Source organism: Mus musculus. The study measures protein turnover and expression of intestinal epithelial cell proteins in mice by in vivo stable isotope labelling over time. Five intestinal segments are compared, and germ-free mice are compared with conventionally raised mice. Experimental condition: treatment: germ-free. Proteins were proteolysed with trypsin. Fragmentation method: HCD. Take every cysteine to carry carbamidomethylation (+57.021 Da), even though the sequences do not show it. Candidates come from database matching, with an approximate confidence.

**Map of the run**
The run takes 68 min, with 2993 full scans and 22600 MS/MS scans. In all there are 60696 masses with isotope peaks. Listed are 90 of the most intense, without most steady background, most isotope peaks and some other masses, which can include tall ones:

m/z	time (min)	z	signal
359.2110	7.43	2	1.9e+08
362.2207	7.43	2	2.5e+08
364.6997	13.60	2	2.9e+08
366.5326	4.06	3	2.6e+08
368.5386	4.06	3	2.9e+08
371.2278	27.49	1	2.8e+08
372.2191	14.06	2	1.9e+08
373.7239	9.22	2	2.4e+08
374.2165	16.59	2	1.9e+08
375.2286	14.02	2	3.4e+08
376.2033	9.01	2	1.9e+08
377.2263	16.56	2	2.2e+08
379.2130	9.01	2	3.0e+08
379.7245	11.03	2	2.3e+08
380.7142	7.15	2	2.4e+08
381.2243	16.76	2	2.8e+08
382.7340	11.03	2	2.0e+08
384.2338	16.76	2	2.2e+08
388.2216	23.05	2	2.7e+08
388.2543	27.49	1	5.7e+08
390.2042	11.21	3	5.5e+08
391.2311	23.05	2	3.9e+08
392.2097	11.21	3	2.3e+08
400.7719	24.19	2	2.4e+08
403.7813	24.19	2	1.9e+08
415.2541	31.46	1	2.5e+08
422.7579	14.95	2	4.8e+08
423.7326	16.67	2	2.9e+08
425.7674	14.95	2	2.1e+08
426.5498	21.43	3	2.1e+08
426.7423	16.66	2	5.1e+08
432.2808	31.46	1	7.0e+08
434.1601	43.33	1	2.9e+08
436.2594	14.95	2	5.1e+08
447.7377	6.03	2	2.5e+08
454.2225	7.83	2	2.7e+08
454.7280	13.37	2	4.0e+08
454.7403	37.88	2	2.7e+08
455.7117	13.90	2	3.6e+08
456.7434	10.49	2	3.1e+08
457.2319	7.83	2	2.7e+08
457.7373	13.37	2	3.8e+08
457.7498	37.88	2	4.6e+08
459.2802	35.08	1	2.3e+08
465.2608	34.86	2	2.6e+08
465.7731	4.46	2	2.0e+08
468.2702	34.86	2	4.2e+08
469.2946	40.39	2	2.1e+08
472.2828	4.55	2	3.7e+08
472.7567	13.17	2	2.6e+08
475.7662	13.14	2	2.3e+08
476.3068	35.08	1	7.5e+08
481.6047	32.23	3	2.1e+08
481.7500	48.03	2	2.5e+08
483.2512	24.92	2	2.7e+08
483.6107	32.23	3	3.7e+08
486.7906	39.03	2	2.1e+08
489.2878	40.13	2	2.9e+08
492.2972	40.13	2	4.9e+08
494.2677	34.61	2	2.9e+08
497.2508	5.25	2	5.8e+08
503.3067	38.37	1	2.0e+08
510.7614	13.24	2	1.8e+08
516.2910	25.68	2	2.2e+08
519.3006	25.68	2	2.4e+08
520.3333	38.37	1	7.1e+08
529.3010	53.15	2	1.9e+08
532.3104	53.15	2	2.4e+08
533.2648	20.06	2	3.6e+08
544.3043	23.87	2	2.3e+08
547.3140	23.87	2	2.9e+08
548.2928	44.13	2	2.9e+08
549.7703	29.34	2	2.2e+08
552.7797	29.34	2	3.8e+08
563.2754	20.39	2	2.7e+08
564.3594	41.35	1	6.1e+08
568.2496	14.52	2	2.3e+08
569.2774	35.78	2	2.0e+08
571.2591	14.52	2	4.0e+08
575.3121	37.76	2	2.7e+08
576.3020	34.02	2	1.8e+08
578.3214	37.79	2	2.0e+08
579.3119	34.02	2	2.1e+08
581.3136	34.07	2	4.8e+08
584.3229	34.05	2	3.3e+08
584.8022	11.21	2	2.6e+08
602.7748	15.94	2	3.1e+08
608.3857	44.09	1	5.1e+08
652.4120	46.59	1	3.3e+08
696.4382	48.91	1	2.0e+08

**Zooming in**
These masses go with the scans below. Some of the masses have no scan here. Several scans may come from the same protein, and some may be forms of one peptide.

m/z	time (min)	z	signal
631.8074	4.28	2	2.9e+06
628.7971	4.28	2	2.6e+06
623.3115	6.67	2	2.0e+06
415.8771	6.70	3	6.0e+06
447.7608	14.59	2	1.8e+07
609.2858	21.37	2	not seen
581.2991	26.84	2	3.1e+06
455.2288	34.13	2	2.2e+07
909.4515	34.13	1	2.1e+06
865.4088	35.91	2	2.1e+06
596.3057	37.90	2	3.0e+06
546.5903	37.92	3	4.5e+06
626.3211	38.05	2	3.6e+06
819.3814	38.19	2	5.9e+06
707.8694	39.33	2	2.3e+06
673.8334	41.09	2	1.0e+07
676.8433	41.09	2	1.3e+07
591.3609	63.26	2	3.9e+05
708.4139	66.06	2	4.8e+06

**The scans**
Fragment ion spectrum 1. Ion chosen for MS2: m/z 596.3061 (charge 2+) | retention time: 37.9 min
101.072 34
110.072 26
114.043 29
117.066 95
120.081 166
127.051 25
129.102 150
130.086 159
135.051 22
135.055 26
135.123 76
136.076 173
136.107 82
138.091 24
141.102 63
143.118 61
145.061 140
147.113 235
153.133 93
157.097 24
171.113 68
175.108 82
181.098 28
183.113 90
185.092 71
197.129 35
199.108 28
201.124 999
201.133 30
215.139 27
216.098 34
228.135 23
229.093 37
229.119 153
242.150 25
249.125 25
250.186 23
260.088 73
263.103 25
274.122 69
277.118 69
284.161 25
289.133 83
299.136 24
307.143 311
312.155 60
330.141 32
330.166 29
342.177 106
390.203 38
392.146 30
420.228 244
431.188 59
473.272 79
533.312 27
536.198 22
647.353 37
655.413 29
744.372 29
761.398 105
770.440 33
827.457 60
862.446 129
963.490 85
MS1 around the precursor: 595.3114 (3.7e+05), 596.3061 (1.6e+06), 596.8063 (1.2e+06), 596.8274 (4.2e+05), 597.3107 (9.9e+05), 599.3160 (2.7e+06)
Peak identities:
- y1-18, 129.102
- y1-17, 130.086
- y1, 147.113
- int(LT-18), 197.129
- a2, 201.124
- int(LT), 215.139
- int(TN), 216.098
- int(NI), 228.135
- int(NN), 229.093
- b2, 229.119
- int(LC), 274.122
- y2-18, 289.133
- y2, 307.143
- b3-18, 312.155
- int(TNN), 330.141
- b3, 330.166
- int(NNI), 342.177
- y3, 420.228
- int(TTNN), 431.188
- y4, 533.312
- y5, 647.353
- y6-17, 744.372
- y6, 761.398
- y7, 862.446
- y8, 963.490
Sequences that fit:
* DLTTNNILCK: 99%
Protein: Sucrase-isomaltase, intestinal (Mgam, A0A571BF69)

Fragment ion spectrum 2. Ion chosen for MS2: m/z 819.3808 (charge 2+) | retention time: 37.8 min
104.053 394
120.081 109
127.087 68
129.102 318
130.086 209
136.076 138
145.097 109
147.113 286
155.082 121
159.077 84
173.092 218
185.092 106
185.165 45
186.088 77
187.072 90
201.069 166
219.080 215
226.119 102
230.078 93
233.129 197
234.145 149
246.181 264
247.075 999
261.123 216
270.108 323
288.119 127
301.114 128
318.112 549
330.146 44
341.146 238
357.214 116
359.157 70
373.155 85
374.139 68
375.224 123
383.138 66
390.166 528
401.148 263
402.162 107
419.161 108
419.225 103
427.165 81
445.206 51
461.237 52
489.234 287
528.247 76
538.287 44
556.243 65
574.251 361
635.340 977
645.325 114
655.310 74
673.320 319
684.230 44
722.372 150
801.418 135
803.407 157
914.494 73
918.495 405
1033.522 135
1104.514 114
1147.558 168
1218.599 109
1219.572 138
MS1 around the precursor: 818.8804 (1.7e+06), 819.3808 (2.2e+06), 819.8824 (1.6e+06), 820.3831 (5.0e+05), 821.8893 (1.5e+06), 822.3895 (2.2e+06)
Peak identities:
- imm. M, 104.053
- y1-18, 129.102
- y1-17, 130.086
- imm. Y, 136.076
- int(AT-28), 145.097
- y1, 147.113
- int(AT-18), 155.082
- int(DA-28), 159.077
- int(AT), 173.092
- int(PS), 185.092
- int(AN), 186.088
- int(DA), 187.072
- a2, 219.080
- int(ND), 230.078
- int(PY-28), 233.129
- y2, 246.181
- b2, 247.075
- int(PY), 261.123
- int(DAT-18), 270.108
- int(DAT), 288.119
- int(AND), 301.114
- b3, 318.112
- y3-18, 357.214
- int(DATA), 359.157
- y3, 375.224
- int(PYE), 390.166
- b4-18, 401.148
- int(TAND), 402.162
- b4, 419.161
- int(PSPY), 445.206
- int(PYEV), 489.234
- y4, 538.287
- int(PSPYE), 574.251
- y5, 635.340
- int(PSPYEV), 673.320
- y6, 722.372
- y7-18, 801.418
- y8, 918.495
- y9, 1033.522
- y10, 1147.558
- y11, 1218.599
Sequences that fit:
* MDATANDVPSPYEVK as its M+1 isotope: 90%
Protein: Protein disulfide-isomerase A3 (Pdia3, P27773)

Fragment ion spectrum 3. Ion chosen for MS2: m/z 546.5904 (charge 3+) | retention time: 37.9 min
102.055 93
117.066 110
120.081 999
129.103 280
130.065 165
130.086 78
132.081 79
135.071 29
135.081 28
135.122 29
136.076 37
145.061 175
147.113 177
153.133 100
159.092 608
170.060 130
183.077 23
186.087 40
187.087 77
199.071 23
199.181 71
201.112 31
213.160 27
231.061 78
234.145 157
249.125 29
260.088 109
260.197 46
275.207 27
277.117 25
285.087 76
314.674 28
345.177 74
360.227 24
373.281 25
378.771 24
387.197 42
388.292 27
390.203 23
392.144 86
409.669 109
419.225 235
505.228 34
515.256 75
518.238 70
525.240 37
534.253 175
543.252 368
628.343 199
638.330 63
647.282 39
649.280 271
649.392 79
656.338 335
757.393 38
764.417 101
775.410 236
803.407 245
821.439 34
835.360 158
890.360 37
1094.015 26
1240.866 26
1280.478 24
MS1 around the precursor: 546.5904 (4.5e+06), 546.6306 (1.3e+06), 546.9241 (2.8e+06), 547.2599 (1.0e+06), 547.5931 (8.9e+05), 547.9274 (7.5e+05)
Peak identities:
- a1, 102.055
- imm. F, 120.081
- y1-18, 129.103
- y1-17, 130.086
- y1, 147.113
- imm. W, 159.092
- b2-18, 183.077
- int(GQ), 186.087
- y4-18(2+), 201.112
- int(DD), 231.061
- y2, 234.145
- y3-17, 345.177
- int(ELF), 390.203
- y7-17(2+), 409.669
- y4, 419.225
- a5, 515.256
- b5-18, 525.240
- y5, 534.253
- b5, 543.252
- a6, 628.343
- b6-18, 638.330
- y6, 649.280
- b6, 656.338
- a7, 775.410
- b7, 803.407
- y7, 835.360
Sequences that fit:
* EARGELFWDDGQSK: 99%
Protein: Sucrase-isomaltase, intestinal (Mgam, A0A571BF69)

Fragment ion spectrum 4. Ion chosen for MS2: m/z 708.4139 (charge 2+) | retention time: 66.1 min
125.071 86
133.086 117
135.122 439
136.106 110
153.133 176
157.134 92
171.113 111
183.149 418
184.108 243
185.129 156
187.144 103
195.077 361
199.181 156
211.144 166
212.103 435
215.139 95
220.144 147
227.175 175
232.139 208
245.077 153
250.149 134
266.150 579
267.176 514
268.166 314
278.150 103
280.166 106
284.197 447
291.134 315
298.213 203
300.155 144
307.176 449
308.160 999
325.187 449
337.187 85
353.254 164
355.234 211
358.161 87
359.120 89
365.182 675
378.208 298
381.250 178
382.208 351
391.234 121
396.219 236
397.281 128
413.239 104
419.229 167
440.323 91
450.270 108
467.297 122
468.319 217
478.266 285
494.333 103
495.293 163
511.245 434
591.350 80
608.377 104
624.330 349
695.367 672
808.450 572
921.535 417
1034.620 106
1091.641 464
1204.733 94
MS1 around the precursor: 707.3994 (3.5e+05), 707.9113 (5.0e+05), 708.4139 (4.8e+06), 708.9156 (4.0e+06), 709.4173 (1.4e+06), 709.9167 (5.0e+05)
Peak identities:
- y1-18, 135.122
- y1-17, 136.106
- y1, 153.133
- int(IA-28), 157.134
- int(LG), 171.113
- int(PL-28), 183.149
- a2, 184.108
- int(IA), 185.129
- b2-17, 195.077
- int(LL-28), 199.181
- int(PL), 211.144
- b2, 212.103
- int(LL), 227.175
- int(DE), 245.077
- y2-17, 250.149
- y2, 267.176
- int(PLG), 268.166
- int(LGL), 284.197
- int(LIA), 298.213
- int(ALD), 300.155
- b3-18, 307.176
- b3-17, 308.160
- b3, 325.187
- int(LDE), 358.161
- int(DEN), 359.120
- b4-17, 365.182
- y3-18, 378.208
- int(PLGL), 381.250
- b4, 382.208
- y3, 396.219
- int(LGLL), 397.281
- int(IALD), 413.239
- a5, 467.297
- b5-17, 478.266
- int(PLGLL), 494.333
- b5, 495.293
- y4, 511.245
- b6-17, 591.350
- b6, 608.377
- y5, 624.330
- y6, 695.367
- y7, 808.450
- y8, 921.535
- y9, 1034.620
- y10, 1091.641
- y11, 1204.733
Sequences that fit:
* NPLGLLIALDENK[+6.0201]: 99%
Protein: Sucrase-isomaltase, intestinal (Mgam, A0A571BF69)

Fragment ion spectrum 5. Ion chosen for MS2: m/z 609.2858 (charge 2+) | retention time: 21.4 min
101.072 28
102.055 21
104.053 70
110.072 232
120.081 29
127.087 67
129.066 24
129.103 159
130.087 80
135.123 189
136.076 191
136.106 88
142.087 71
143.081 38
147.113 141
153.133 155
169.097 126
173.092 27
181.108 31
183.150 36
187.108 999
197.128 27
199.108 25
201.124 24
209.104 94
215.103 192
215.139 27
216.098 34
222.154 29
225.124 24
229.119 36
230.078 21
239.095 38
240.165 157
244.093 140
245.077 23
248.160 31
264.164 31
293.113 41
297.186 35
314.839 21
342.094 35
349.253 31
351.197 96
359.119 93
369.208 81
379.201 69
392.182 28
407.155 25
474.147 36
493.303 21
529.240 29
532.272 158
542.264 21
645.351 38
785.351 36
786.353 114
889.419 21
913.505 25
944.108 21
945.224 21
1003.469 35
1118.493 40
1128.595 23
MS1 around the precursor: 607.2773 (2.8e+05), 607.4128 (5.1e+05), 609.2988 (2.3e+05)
Peak identities:
- imm. E, 102.055
- y1-18, 135.123
- imm. Y, 136.076
- y1-17, 136.106
- y1, 153.133
- a2, 187.108
- int(DI-28), 201.124
- b2, 215.103
- int(NE-28), 216.098
- y2-18, 222.154
- int(DI), 229.119
- int(DN), 230.078
- y2, 240.165
- int(NE), 244.093
- int(ED), 245.077
- int(YE), 293.113
- y3-18, 351.197
- int(DNE), 359.119
- y3, 369.208
- int(DIY), 392.182
- int(DNED), 474.147
- y4, 532.272
- y5, 645.351
- y7, 889.419
- y8, 1003.469
- y9, 1118.493
Sequences that fit:
* VDNEDIYESK[+6.0201]: 99%
Protein: Tyrosine-protein kinase FRK (Frk, Q922K9)

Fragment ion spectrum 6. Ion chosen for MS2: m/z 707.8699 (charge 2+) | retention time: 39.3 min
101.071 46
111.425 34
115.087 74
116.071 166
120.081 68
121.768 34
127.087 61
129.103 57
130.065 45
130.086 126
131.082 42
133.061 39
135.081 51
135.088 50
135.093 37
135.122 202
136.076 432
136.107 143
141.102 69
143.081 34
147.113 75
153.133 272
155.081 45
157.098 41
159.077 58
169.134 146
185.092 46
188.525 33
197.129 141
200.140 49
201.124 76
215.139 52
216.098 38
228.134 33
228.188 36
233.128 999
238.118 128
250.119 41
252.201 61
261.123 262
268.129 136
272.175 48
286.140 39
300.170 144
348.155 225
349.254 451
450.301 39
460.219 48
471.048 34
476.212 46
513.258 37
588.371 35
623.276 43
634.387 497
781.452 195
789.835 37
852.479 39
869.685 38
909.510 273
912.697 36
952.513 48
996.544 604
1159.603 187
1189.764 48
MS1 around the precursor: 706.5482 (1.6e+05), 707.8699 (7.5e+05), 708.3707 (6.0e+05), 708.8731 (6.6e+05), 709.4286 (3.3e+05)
Peak identities:
- imm. F, 120.081
- a2, 131.082
- y1-18, 135.122
- imm. Y, 136.076
- y1-17, 136.107
- y1, 153.133
- int(SP-28), 157.098
- b2, 159.077
- int(PV-28), 169.134
- int(SP), 185.092
- int(PV), 197.129
- int(SGA), 216.098
- a3, 228.134
- int(PY-28), 233.128
- b3-18, 238.118
- y2, 252.201
- int(PY), 261.123
- int(PST-18), 268.129
- int(PST), 286.140
- int(SPY), 348.155
- y3, 349.254
- y4, 450.301
- int(PYSGA), 476.212
- y6, 634.387
- y7, 781.452
- y9, 909.510
- y10, 996.544
- y11, 1159.603
Sequences that fit:
* ASPYSGAFPSTPVK[+6.0201]: 99%
Protein: Sucrase-isomaltase, intestinal (Mgam, A0A571BF69)

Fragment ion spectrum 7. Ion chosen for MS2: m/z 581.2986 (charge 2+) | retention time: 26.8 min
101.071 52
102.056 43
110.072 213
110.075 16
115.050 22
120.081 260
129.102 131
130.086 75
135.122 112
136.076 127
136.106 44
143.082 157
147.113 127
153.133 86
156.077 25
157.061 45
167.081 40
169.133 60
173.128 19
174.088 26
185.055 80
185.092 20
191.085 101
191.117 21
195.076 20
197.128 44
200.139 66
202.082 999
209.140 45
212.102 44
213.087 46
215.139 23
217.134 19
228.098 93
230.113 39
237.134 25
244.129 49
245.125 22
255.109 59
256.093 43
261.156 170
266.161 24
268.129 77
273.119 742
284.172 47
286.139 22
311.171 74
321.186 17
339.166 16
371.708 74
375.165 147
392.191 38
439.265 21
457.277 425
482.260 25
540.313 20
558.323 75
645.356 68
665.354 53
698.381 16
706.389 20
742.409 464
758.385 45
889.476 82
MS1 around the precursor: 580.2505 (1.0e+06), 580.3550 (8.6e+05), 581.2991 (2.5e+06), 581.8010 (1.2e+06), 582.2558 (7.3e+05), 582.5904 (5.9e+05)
Peak identities:
- imm. F, 120.081
- y1-18, 129.102
- y1-17, 130.086
- y1, 147.113
- int(PS-18), 167.081
- int(PV-28), 169.133
- a2, 174.088
- b2-17, 185.055
- int(PS), 185.092
- int(PV), 197.128
- b2, 202.082
- y2-17, 244.129
- a3, 245.125
- b3-18, 255.109
- b3-17, 256.093
- y2, 261.156
- int(PST-18), 268.129
- b3, 273.119
- int(PST), 286.139
- int(PVN), 311.171
- y7(2+), 371.708
- y4-18, 439.265
- y4, 457.277
- int(PSTPV), 482.260
- y5-18, 540.313
- y5, 558.323
- y6, 645.356
- y7, 742.409
- y8, 889.476
Sequences that fit:
* SNAFPSTPVNK: 99%
Protein: Sucrase-isomaltase, intestinal (Mgam, A0A571BF69)

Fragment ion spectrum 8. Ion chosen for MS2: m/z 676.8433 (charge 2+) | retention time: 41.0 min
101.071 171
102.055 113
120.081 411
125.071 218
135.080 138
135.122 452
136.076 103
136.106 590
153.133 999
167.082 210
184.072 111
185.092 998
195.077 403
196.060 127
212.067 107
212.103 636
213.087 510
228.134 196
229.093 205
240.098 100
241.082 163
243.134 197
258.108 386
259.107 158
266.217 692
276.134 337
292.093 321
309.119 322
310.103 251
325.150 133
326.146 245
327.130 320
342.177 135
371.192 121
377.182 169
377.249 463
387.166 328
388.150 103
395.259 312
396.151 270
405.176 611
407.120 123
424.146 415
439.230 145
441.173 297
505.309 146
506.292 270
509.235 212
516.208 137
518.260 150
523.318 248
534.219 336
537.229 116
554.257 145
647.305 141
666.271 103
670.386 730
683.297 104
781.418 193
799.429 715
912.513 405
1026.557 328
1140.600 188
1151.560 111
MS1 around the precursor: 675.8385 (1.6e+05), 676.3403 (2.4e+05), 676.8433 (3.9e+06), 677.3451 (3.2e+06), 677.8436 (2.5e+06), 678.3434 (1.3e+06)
Peak identities:
- imm. Q, 101.071
- imm. E, 102.055
- imm. F, 120.081
- y1-18, 135.122
- y1-17, 136.106
- y1, 153.133
- a2, 185.092
- b2-18, 195.077
- int(PN), 212.103
- b2, 213.087
- int(NL), 228.134
- int(NN), 229.093
- int(QE-18), 240.098
- int(LE), 243.134
- int(QE), 258.108
- y2, 266.217
- int(FQ), 276.134
- b3-18, 309.119
- b3-17, 310.103
- int(PNN), 326.146
- b3, 327.130
- int(NNL), 342.177
- int(QEI), 371.192
- y3-18, 377.249
- int(EFQ-18), 387.166
- y3, 395.259
- int(EFQ), 405.176
- b4-17, 424.146
- int(PNNL), 439.230
- b4, 441.173
- y4-18, 505.309
- y4-17, 506.292
- int(LEFQ), 518.260
- y4, 523.318
- int(EFQE), 534.219
- b5-17, 537.229
- b5, 554.257
- b6-17, 666.271
- y5, 670.386
- b6, 683.297
- y6-18, 781.418
- y6, 799.429
- y7, 912.513
- y8, 1026.557
- y9, 1140.600
Sequences that fit:
* DPNNLEFQEIK[+6.0201]: 99%
Protein: Sucrase-isomaltase, intestinal (Mgam, A0A571BF69)

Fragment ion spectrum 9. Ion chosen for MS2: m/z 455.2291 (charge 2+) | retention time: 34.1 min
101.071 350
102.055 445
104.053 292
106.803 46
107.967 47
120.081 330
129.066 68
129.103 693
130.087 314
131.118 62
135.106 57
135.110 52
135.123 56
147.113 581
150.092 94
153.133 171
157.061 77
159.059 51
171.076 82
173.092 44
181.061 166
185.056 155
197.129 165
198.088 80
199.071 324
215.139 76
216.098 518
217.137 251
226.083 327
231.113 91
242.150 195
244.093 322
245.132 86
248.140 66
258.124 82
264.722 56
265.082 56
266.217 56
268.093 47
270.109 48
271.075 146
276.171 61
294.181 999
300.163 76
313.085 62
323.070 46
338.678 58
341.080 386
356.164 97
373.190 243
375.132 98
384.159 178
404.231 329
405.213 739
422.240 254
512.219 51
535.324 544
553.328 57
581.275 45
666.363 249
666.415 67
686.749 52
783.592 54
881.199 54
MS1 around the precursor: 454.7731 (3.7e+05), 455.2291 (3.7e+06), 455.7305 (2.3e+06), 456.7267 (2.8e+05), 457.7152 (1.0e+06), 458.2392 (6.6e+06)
Peak identities:
- imm. Q, 101.071
- imm. E, 102.055
- imm. M, 104.053
- imm. F, 120.081
- y1-18, 129.103
- y1-17, 130.087
- y1, 147.113
- a2, 216.098
- int(ML-28), 217.137
- b2-18, 226.083
- int(LQ), 242.150
- b2, 244.093
- int(ML), 245.132
- y2-18, 276.171
- y2, 294.181
- int(MLQ), 373.190
- b3, 375.132
- y3-18, 404.231
- y3-17, 405.213
- y3, 422.240
- y4, 535.324
- y5, 666.363
Sequences that fit:
* NEMLQFK: 99%
Protein: Sucrase-isomaltase, intestinal (Mgam, A0A571BF69)

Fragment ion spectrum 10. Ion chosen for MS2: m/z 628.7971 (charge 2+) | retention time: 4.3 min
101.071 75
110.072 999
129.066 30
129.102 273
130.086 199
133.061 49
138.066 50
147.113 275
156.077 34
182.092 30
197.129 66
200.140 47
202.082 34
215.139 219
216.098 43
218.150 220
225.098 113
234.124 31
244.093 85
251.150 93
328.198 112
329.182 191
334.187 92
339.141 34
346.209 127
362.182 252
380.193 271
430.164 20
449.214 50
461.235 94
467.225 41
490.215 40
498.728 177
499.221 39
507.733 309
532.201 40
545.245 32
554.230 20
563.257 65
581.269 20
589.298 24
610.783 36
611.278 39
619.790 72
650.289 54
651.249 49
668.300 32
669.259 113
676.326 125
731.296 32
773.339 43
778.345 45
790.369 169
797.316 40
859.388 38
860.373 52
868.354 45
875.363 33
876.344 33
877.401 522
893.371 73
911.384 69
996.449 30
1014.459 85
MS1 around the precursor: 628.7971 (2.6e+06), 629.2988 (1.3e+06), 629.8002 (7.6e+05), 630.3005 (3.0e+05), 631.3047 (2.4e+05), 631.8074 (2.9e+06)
Peak identities:
- imm. Q, 101.071
- imm. H, 110.072
- y1-18, 129.102
- y1-17, 130.086
- y1, 147.113
- y2-18, 200.140
- int(SN), 202.082
- a2, 215.139
- int(SQ), 216.098
- y2, 218.150
- int(HS), 225.098
- int(QD), 244.093
- int(LH), 251.150
- y3-18, 328.198
- y3-17, 329.182
- int(HSN), 339.141
- y3, 346.209
- b3-18, 362.182
- b3, 380.193
- b4-18, 449.214
- y4, 461.235
- b4, 467.225
- y9-18(2+), 498.728
- y9-17(2+), 499.221
- y9(2+), 507.733
- b5-18, 563.257
- b5, 581.269
- y5, 589.298
- prec-18(2+), 619.790
- b6-18, 650.289
- b6, 668.300
- y6, 676.326
- y7-17, 773.339
- b7-18, 778.345
- y7, 790.369
- y8-18, 859.388
- y8-17, 860.373
- y8, 877.401
- b8-18, 893.371
- b8, 911.384
- y9-18, 996.449
- y9, 1014.459
Sequences that fit:
* ELHSNSQDQAK: 99%
Protein: Sucrase-isomaltase, intestinal (Mgam, A0A571BF69)

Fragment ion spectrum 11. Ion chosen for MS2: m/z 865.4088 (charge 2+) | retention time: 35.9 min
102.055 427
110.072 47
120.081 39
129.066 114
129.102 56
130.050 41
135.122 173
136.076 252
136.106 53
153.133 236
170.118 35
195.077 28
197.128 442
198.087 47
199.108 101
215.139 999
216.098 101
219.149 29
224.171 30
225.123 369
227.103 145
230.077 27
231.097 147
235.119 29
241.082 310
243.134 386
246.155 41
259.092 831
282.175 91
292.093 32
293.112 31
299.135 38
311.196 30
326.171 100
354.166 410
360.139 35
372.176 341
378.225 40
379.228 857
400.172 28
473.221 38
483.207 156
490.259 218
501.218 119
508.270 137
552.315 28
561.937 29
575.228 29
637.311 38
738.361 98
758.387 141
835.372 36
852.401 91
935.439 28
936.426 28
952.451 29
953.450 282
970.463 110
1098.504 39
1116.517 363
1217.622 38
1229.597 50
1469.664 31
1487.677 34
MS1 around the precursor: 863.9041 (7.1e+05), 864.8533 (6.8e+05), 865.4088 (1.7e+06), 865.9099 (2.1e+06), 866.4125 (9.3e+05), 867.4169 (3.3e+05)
Peak identities:
- a1, 102.055
- y1-18, 135.122
- imm. Y, 136.076
- y1-17, 136.106
- y1, 153.133
- int(TN-18), 198.087
- int(EP-28), 199.108
- a2, 215.139
- int(TN), 216.098
- b2-18, 225.123
- int(EP), 227.103
- int(TE), 231.097
- int(EE-18), 241.082
- b2, 243.134
- int(EE), 259.092
- y2, 282.175
- b3-18, 354.166
- int(TEE), 360.139
- b3, 372.176
- y3, 379.228
- a4, 473.221
- b4-18, 483.207
- y4-18, 490.259
- b4, 501.218
- y4, 508.270
- y5, 637.311
- y6, 738.361
- y7-17, 835.372
- y7, 852.401
- y8-18, 935.439
- y8-17, 936.426
- y8, 953.450
- y9-18, 1098.504
- y9, 1116.517
- y10, 1229.597
- y12-18, 1469.664
- y12, 1487.677
Sequences that fit:
* EIEELYTNTEEPEK[+6.0201]: 99%
Protein: Sucrase-isomaltase, intestinal (Mgam, A0A571BF69)

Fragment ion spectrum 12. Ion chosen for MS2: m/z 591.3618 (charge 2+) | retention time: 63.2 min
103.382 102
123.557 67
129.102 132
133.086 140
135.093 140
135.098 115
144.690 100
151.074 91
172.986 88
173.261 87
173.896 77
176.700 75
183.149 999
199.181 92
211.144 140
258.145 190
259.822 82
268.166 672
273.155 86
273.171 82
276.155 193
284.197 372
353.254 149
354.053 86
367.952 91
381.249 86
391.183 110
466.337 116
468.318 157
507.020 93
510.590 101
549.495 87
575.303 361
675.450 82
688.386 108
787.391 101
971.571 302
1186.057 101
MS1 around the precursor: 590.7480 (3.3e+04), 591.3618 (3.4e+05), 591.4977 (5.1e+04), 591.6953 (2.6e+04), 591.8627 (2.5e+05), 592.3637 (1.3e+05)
Peak identities:
- y1-18, 129.102
- a2, 183.149
- b2, 211.144
- y2-18, 258.145
- b3, 268.166
- y2, 276.155
- int(LGL), 284.197
- a4, 353.254
- b4, 381.249
- y3, 391.183
- y5, 575.303
- y6, 688.386
- y9, 971.571
Sequences that fit:
* PLGLLIALDEK: 99%
Protein: Sucrase-isomaltase, intestinal (Mgam, A0A571BF69)

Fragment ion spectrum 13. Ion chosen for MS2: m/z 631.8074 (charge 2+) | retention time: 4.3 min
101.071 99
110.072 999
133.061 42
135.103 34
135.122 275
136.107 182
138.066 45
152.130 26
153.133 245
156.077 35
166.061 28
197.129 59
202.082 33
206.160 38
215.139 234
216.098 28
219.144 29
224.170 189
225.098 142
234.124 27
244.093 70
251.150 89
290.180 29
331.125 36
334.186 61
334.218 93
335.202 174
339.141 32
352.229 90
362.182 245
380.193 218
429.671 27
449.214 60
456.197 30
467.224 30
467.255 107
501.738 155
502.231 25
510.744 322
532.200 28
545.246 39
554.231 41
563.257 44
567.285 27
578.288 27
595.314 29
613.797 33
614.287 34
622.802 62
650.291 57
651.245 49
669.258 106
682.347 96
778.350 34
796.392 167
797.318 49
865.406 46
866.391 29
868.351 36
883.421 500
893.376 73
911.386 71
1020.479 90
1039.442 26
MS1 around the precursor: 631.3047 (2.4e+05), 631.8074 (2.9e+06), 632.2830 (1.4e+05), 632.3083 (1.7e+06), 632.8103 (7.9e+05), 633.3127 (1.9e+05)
Against scan 10, this peptide measures about 6.02 Da heavier. The peaks in common include that scan's b3, b4 and b8. Moved by the same mass: scan 10's y1 to 153.133, y2 to 224.170, y3 to 352.229, y4 to 467.255, y5 to 595.314.
Peak identities:
- imm. Q, 101.071
- imm. H, 110.072
- y1-18, 135.122
- y1-17, 136.107
- y1, 153.133
- int(SN), 202.082
- y2-18, 206.160
- a2, 215.139
- int(SQ), 216.098
- y2, 224.170
- int(HS), 225.098
- int(QD), 244.093
- int(LH), 251.150
- int(SQD), 331.125
- y3-18, 334.218
- y3-17, 335.202
- int(HSN), 339.141
- y3, 352.229
- b3-18, 362.182
- b3, 380.193
- b4-18, 449.214
- b8(2+), 456.197
- b4, 467.224
- y4, 467.255
- y9-18(2+), 501.738
- y9-17(2+), 502.231
- y9(2+), 510.744
- b5-18, 563.257
- y10(2+), 567.285
- y5-17, 578.288
- y5, 595.314
- prec-18(2+), 622.802
- b6-18, 650.291
- y6, 682.347
- b7-18, 778.350
- y7, 796.392
- y8-18, 865.406
- y8-17, 866.391
- y8, 883.421
- b8-18, 893.376
- b8, 911.386
- y9, 1020.479
- b9, 1039.442
Sequences that fit:
* ELHSNSQDQAK[+6.0201]: 99%
Protein: Sucrase-isomaltase, intestinal (Mgam, A0A571BF69)

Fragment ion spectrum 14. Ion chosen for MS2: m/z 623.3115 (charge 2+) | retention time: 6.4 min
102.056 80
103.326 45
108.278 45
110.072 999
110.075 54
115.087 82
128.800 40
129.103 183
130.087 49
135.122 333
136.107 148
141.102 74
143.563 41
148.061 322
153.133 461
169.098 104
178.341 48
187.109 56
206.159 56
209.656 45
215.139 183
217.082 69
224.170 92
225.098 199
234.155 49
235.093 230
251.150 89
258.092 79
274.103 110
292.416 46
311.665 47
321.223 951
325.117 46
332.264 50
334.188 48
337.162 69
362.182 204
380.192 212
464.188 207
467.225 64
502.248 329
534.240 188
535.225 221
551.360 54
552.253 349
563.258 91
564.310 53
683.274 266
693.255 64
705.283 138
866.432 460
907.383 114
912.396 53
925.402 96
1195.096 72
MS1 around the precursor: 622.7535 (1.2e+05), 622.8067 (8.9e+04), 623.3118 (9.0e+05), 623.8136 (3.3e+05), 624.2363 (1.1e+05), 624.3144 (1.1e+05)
Peak identities:
- a1, 102.056
- imm. H, 110.072
- y1-18, 135.122
- y1-17, 136.107
- int(PA-28), 141.102
- y1, 153.133
- int(PA), 169.098
- y2-18, 206.159
- a2, 215.139
- y2, 224.170
- int(HS), 225.098
- int(LH), 251.150
- y3, 321.223
- b3-18, 362.182
- b3, 380.192
- b4, 467.225
- y9(2+), 502.248
- b5-18, 563.258
- y5, 564.310
- y8, 866.432
- b8-18, 907.383
- b8, 925.402
Sequences that fit:
* ELHSNTQDPAK[+6.0201]: 99%
Protein: Sucrase-isomaltase, intestinal (Mgam, A0A571BF69)

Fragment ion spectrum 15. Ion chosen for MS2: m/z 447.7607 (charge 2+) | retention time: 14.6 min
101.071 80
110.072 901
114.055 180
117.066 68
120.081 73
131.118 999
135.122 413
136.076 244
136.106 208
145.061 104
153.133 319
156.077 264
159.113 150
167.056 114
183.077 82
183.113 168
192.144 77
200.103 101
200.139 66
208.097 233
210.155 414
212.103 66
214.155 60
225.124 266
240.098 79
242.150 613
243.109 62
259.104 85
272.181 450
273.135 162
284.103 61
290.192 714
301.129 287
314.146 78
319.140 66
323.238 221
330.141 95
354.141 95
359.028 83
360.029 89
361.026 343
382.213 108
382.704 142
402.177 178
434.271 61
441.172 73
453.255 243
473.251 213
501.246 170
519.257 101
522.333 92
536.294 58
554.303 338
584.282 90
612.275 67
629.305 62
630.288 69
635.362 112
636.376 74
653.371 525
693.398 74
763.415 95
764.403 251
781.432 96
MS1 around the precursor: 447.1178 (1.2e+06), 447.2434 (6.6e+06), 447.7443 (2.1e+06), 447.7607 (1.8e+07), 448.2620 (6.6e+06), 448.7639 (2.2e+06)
Peak identities:
- imm. Q, 101.071
- imm. H, 110.072
- y1-18, 135.122
- imm. Y, 136.076
- y1-17, 136.106
- y1, 153.133
- a2, 214.155
- b2-17, 225.124
- b2, 242.150
- y2-18, 272.181
- int(YH-28), 273.135
- y2, 290.192
- int(YH), 301.129
- y6-18(2+), 382.213
- y6-17(2+), 382.704
- int(TYH), 402.177
- y3, 453.255
- int(VTYH), 501.246
- y4-18, 536.294
- y4, 554.303
- y5-18, 635.362
- y5, 653.371
- y6-18, 763.415
- y6-17, 764.403
- y6, 781.432
Sequences that fit:
* LQVTYHK[+6.0201]: 99%
Protein: Sucrase-isomaltase, intestinal (Mgam, A0A571BF69)

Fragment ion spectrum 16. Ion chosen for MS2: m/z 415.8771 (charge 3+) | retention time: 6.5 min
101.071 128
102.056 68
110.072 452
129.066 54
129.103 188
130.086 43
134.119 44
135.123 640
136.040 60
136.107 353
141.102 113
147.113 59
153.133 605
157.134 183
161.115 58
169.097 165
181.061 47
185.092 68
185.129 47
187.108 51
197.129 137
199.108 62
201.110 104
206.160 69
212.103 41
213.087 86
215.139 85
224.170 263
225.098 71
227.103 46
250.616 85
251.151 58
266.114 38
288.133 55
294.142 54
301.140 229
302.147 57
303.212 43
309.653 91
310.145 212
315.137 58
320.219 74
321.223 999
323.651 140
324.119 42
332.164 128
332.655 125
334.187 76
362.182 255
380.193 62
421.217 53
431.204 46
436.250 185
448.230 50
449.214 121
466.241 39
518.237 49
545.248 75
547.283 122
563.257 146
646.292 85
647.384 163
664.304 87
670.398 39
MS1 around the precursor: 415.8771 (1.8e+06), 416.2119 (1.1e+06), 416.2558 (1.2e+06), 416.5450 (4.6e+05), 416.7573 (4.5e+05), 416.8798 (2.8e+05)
The same neutral mass as scan 14, at another charge and at about the same time. The peaks in common include scan 14's b3, y1, y2 and y3.
Peak identities:
- imm. Q, 101.071
- a1, 102.056
- imm. H, 110.072
- y1-18, 135.123
- y1-17, 136.107
- int(PA-28), 141.102
- y1, 153.133
- y3(2+), 161.115
- int(PA), 169.097
- int(DP-28), 185.092
- y2-18, 206.160
- int(DP), 213.087
- a2, 215.139
- y2, 224.170
- int(HS), 225.098
- int(LH), 251.151
- y3-18, 303.212
- y3, 321.223
- b6-18(2+), 332.655
- b3-18, 362.182
- b3, 380.193
- y4, 436.250
- b4-18, 449.214
- y5-17, 547.283
- b5-18, 563.257
- b6-18, 664.304
Sequences that fit:
* ELHSNTQDPAK[+6.0201]: 99%
Protein: Sucrase-isomaltase, intestinal (Mgam, A0A571BF69)

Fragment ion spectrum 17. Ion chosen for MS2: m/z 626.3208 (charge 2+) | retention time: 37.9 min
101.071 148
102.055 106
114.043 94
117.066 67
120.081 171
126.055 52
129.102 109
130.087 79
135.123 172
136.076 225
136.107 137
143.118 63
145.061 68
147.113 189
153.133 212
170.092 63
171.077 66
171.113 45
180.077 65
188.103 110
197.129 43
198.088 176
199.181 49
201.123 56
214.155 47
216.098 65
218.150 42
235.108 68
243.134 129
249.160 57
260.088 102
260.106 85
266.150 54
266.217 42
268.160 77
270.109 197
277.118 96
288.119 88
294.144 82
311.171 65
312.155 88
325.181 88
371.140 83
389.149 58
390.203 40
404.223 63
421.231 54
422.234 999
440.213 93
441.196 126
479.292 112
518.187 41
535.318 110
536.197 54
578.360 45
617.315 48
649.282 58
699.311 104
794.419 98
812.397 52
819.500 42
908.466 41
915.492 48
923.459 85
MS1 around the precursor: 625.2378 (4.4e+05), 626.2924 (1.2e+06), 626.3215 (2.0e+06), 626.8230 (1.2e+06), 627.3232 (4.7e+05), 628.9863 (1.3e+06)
Peak identities:
- a1, 101.071
- imm. E, 102.055
- y1-18, 135.123
- y1-17, 136.107
- y1, 153.133
- a2, 188.103
- b2-18, 198.088
- int(SI), 201.123
- b2, 216.098
- int(IE), 243.134
- int(MQ), 260.106
- y2, 268.160
- int(PGD), 270.109
- b3-18, 311.171
- b3-17, 312.155
- y3, 325.181
- int(EMQ-18), 371.140
- int(EMQ), 389.149
- y4-18, 404.223
- y4, 422.234
- b4-18, 440.213
- b4-17, 441.196
- y5, 535.318
- prec-18(2+), 617.315
- b6-18, 699.311
- y7, 794.419
- b7-18, 812.397
- y8, 923.459
Sequences that fit:
* QSIEMQLPGDK[+6.0201]: 99%
Protein: Sucrase-isomaltase, intestinal (Mgam, A0A571BF69)

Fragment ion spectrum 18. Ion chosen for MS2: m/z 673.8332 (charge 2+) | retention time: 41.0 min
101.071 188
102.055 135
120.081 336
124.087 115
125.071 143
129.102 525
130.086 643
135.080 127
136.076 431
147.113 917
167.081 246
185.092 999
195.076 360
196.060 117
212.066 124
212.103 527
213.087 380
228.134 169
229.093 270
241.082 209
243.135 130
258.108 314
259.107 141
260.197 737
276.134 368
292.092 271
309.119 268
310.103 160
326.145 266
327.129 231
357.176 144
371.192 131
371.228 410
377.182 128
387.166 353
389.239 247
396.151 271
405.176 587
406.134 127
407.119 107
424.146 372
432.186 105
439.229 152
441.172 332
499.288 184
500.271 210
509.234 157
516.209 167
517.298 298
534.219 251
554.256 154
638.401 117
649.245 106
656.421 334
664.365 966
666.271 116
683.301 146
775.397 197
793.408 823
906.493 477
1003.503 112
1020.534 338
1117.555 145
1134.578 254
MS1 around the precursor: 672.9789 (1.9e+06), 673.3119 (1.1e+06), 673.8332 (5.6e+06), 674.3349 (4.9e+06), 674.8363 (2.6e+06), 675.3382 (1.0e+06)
Relative to scan 8, this peptide measures about 6.02 Da lighter. Shared peaks include that scan's b2, b3, b4, b5 and b6. Shifted by that mass: that scan's y1 to 147.113, y2 to 260.197, y3 to 389.239, y4 to 517.298, y5 to 664.365.
Peak identities:
- imm. Q, 101.071
- imm. E, 102.055
- imm. F, 120.081
- y1-18, 129.102
- y1-17, 130.086
- y1, 147.113
- a2, 185.092
- b2-18, 195.076
- int(PN), 212.103
- b2, 213.087
- int(NL), 228.134
- int(NN), 229.093
- int(LE), 243.135
- int(QE), 258.108
- y2, 260.197
- int(FQ), 276.134
- b3-18, 309.119
- b3-17, 310.103
- int(PNN), 326.145
- b3, 327.129
- int(NLE), 357.176
- int(QEI), 371.192
- y3-18, 371.228
- int(EFQ-18), 387.166
- y3, 389.239
- int(EFQ), 405.176
- b4-17, 424.146
- int(PNNL), 439.229
- b4, 441.172
- y4-18, 499.288
- y4-17, 500.271
- y4, 517.298
- int(EFQE), 534.219
- b5, 554.256
- y5, 664.365
- b6-17, 666.271
- b6, 683.301
- y6-18, 775.397
- y6, 793.408
- y7, 906.493
- y8-17, 1003.503
- y8, 1020.534
- y9-17, 1117.555
- y9, 1134.578
Sequences that fit:
* DPNNLEFQEIK: 99%
Protein: Sucrase-isomaltase, intestinal (Mgam, A0A571BF69)

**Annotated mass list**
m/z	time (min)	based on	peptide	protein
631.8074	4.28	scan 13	ELHSNSQDQAK[+6.0201]	Mgam
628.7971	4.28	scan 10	ELHSNSQDQAK	Mgam
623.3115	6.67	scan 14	ELHSNTQDPAK[+6.0201]	Mgam
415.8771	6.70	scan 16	ELHSNTQDPAK[+6.0201]	Mgam
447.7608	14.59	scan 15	LQVTYHK[+6.0201]	Mgam
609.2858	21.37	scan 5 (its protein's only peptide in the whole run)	VDNEDIYESK[+6.0201]	Frk (rests on one peptide)
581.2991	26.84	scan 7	SNAFPSTPVNK	Mgam
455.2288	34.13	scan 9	NEMLQFK	Mgam
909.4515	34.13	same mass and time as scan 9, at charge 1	NEMLQFK	Mgam
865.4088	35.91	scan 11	EIEELYTNTEEPEK[+6.0201]	Mgam
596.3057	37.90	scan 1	DLTTNNILCK	Mgam
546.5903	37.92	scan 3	EARGELFWDDGQSK	Mgam
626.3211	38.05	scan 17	QSIEMQLPGDK[+6.0201]	Mgam
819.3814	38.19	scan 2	MDATANDVPSPYEVK as its M+1 isotope	Pdia3
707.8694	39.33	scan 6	ASPYSGAFPSTPVK[+6.0201]	Mgam
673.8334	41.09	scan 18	DPNNLEFQEIK	Mgam
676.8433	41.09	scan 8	DPNNLEFQEIK[+6.0201]	Mgam
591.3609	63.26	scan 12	PLGLLIALDEK	Mgam
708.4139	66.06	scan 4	NPLGLLIALDENK[+6.0201]	Mgam

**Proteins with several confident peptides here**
- Scans 1, 3, 4, 6, 7, 8, 9, 10, 11, 12, 13, 14, 15, 16, 17 and 18: 13 peptides of Sucrase-isomaltase, intestinal (Mgam, A0A571BF69). These scans cover residues 774-784, 867-877, 1001-1011, 1014-1027, 1374-1384, 1706-1716, 1718-1731, 2266-2279, 2601-2613, 2628-2637, 2786-2799 and 3163-3173 of its 3616 residues.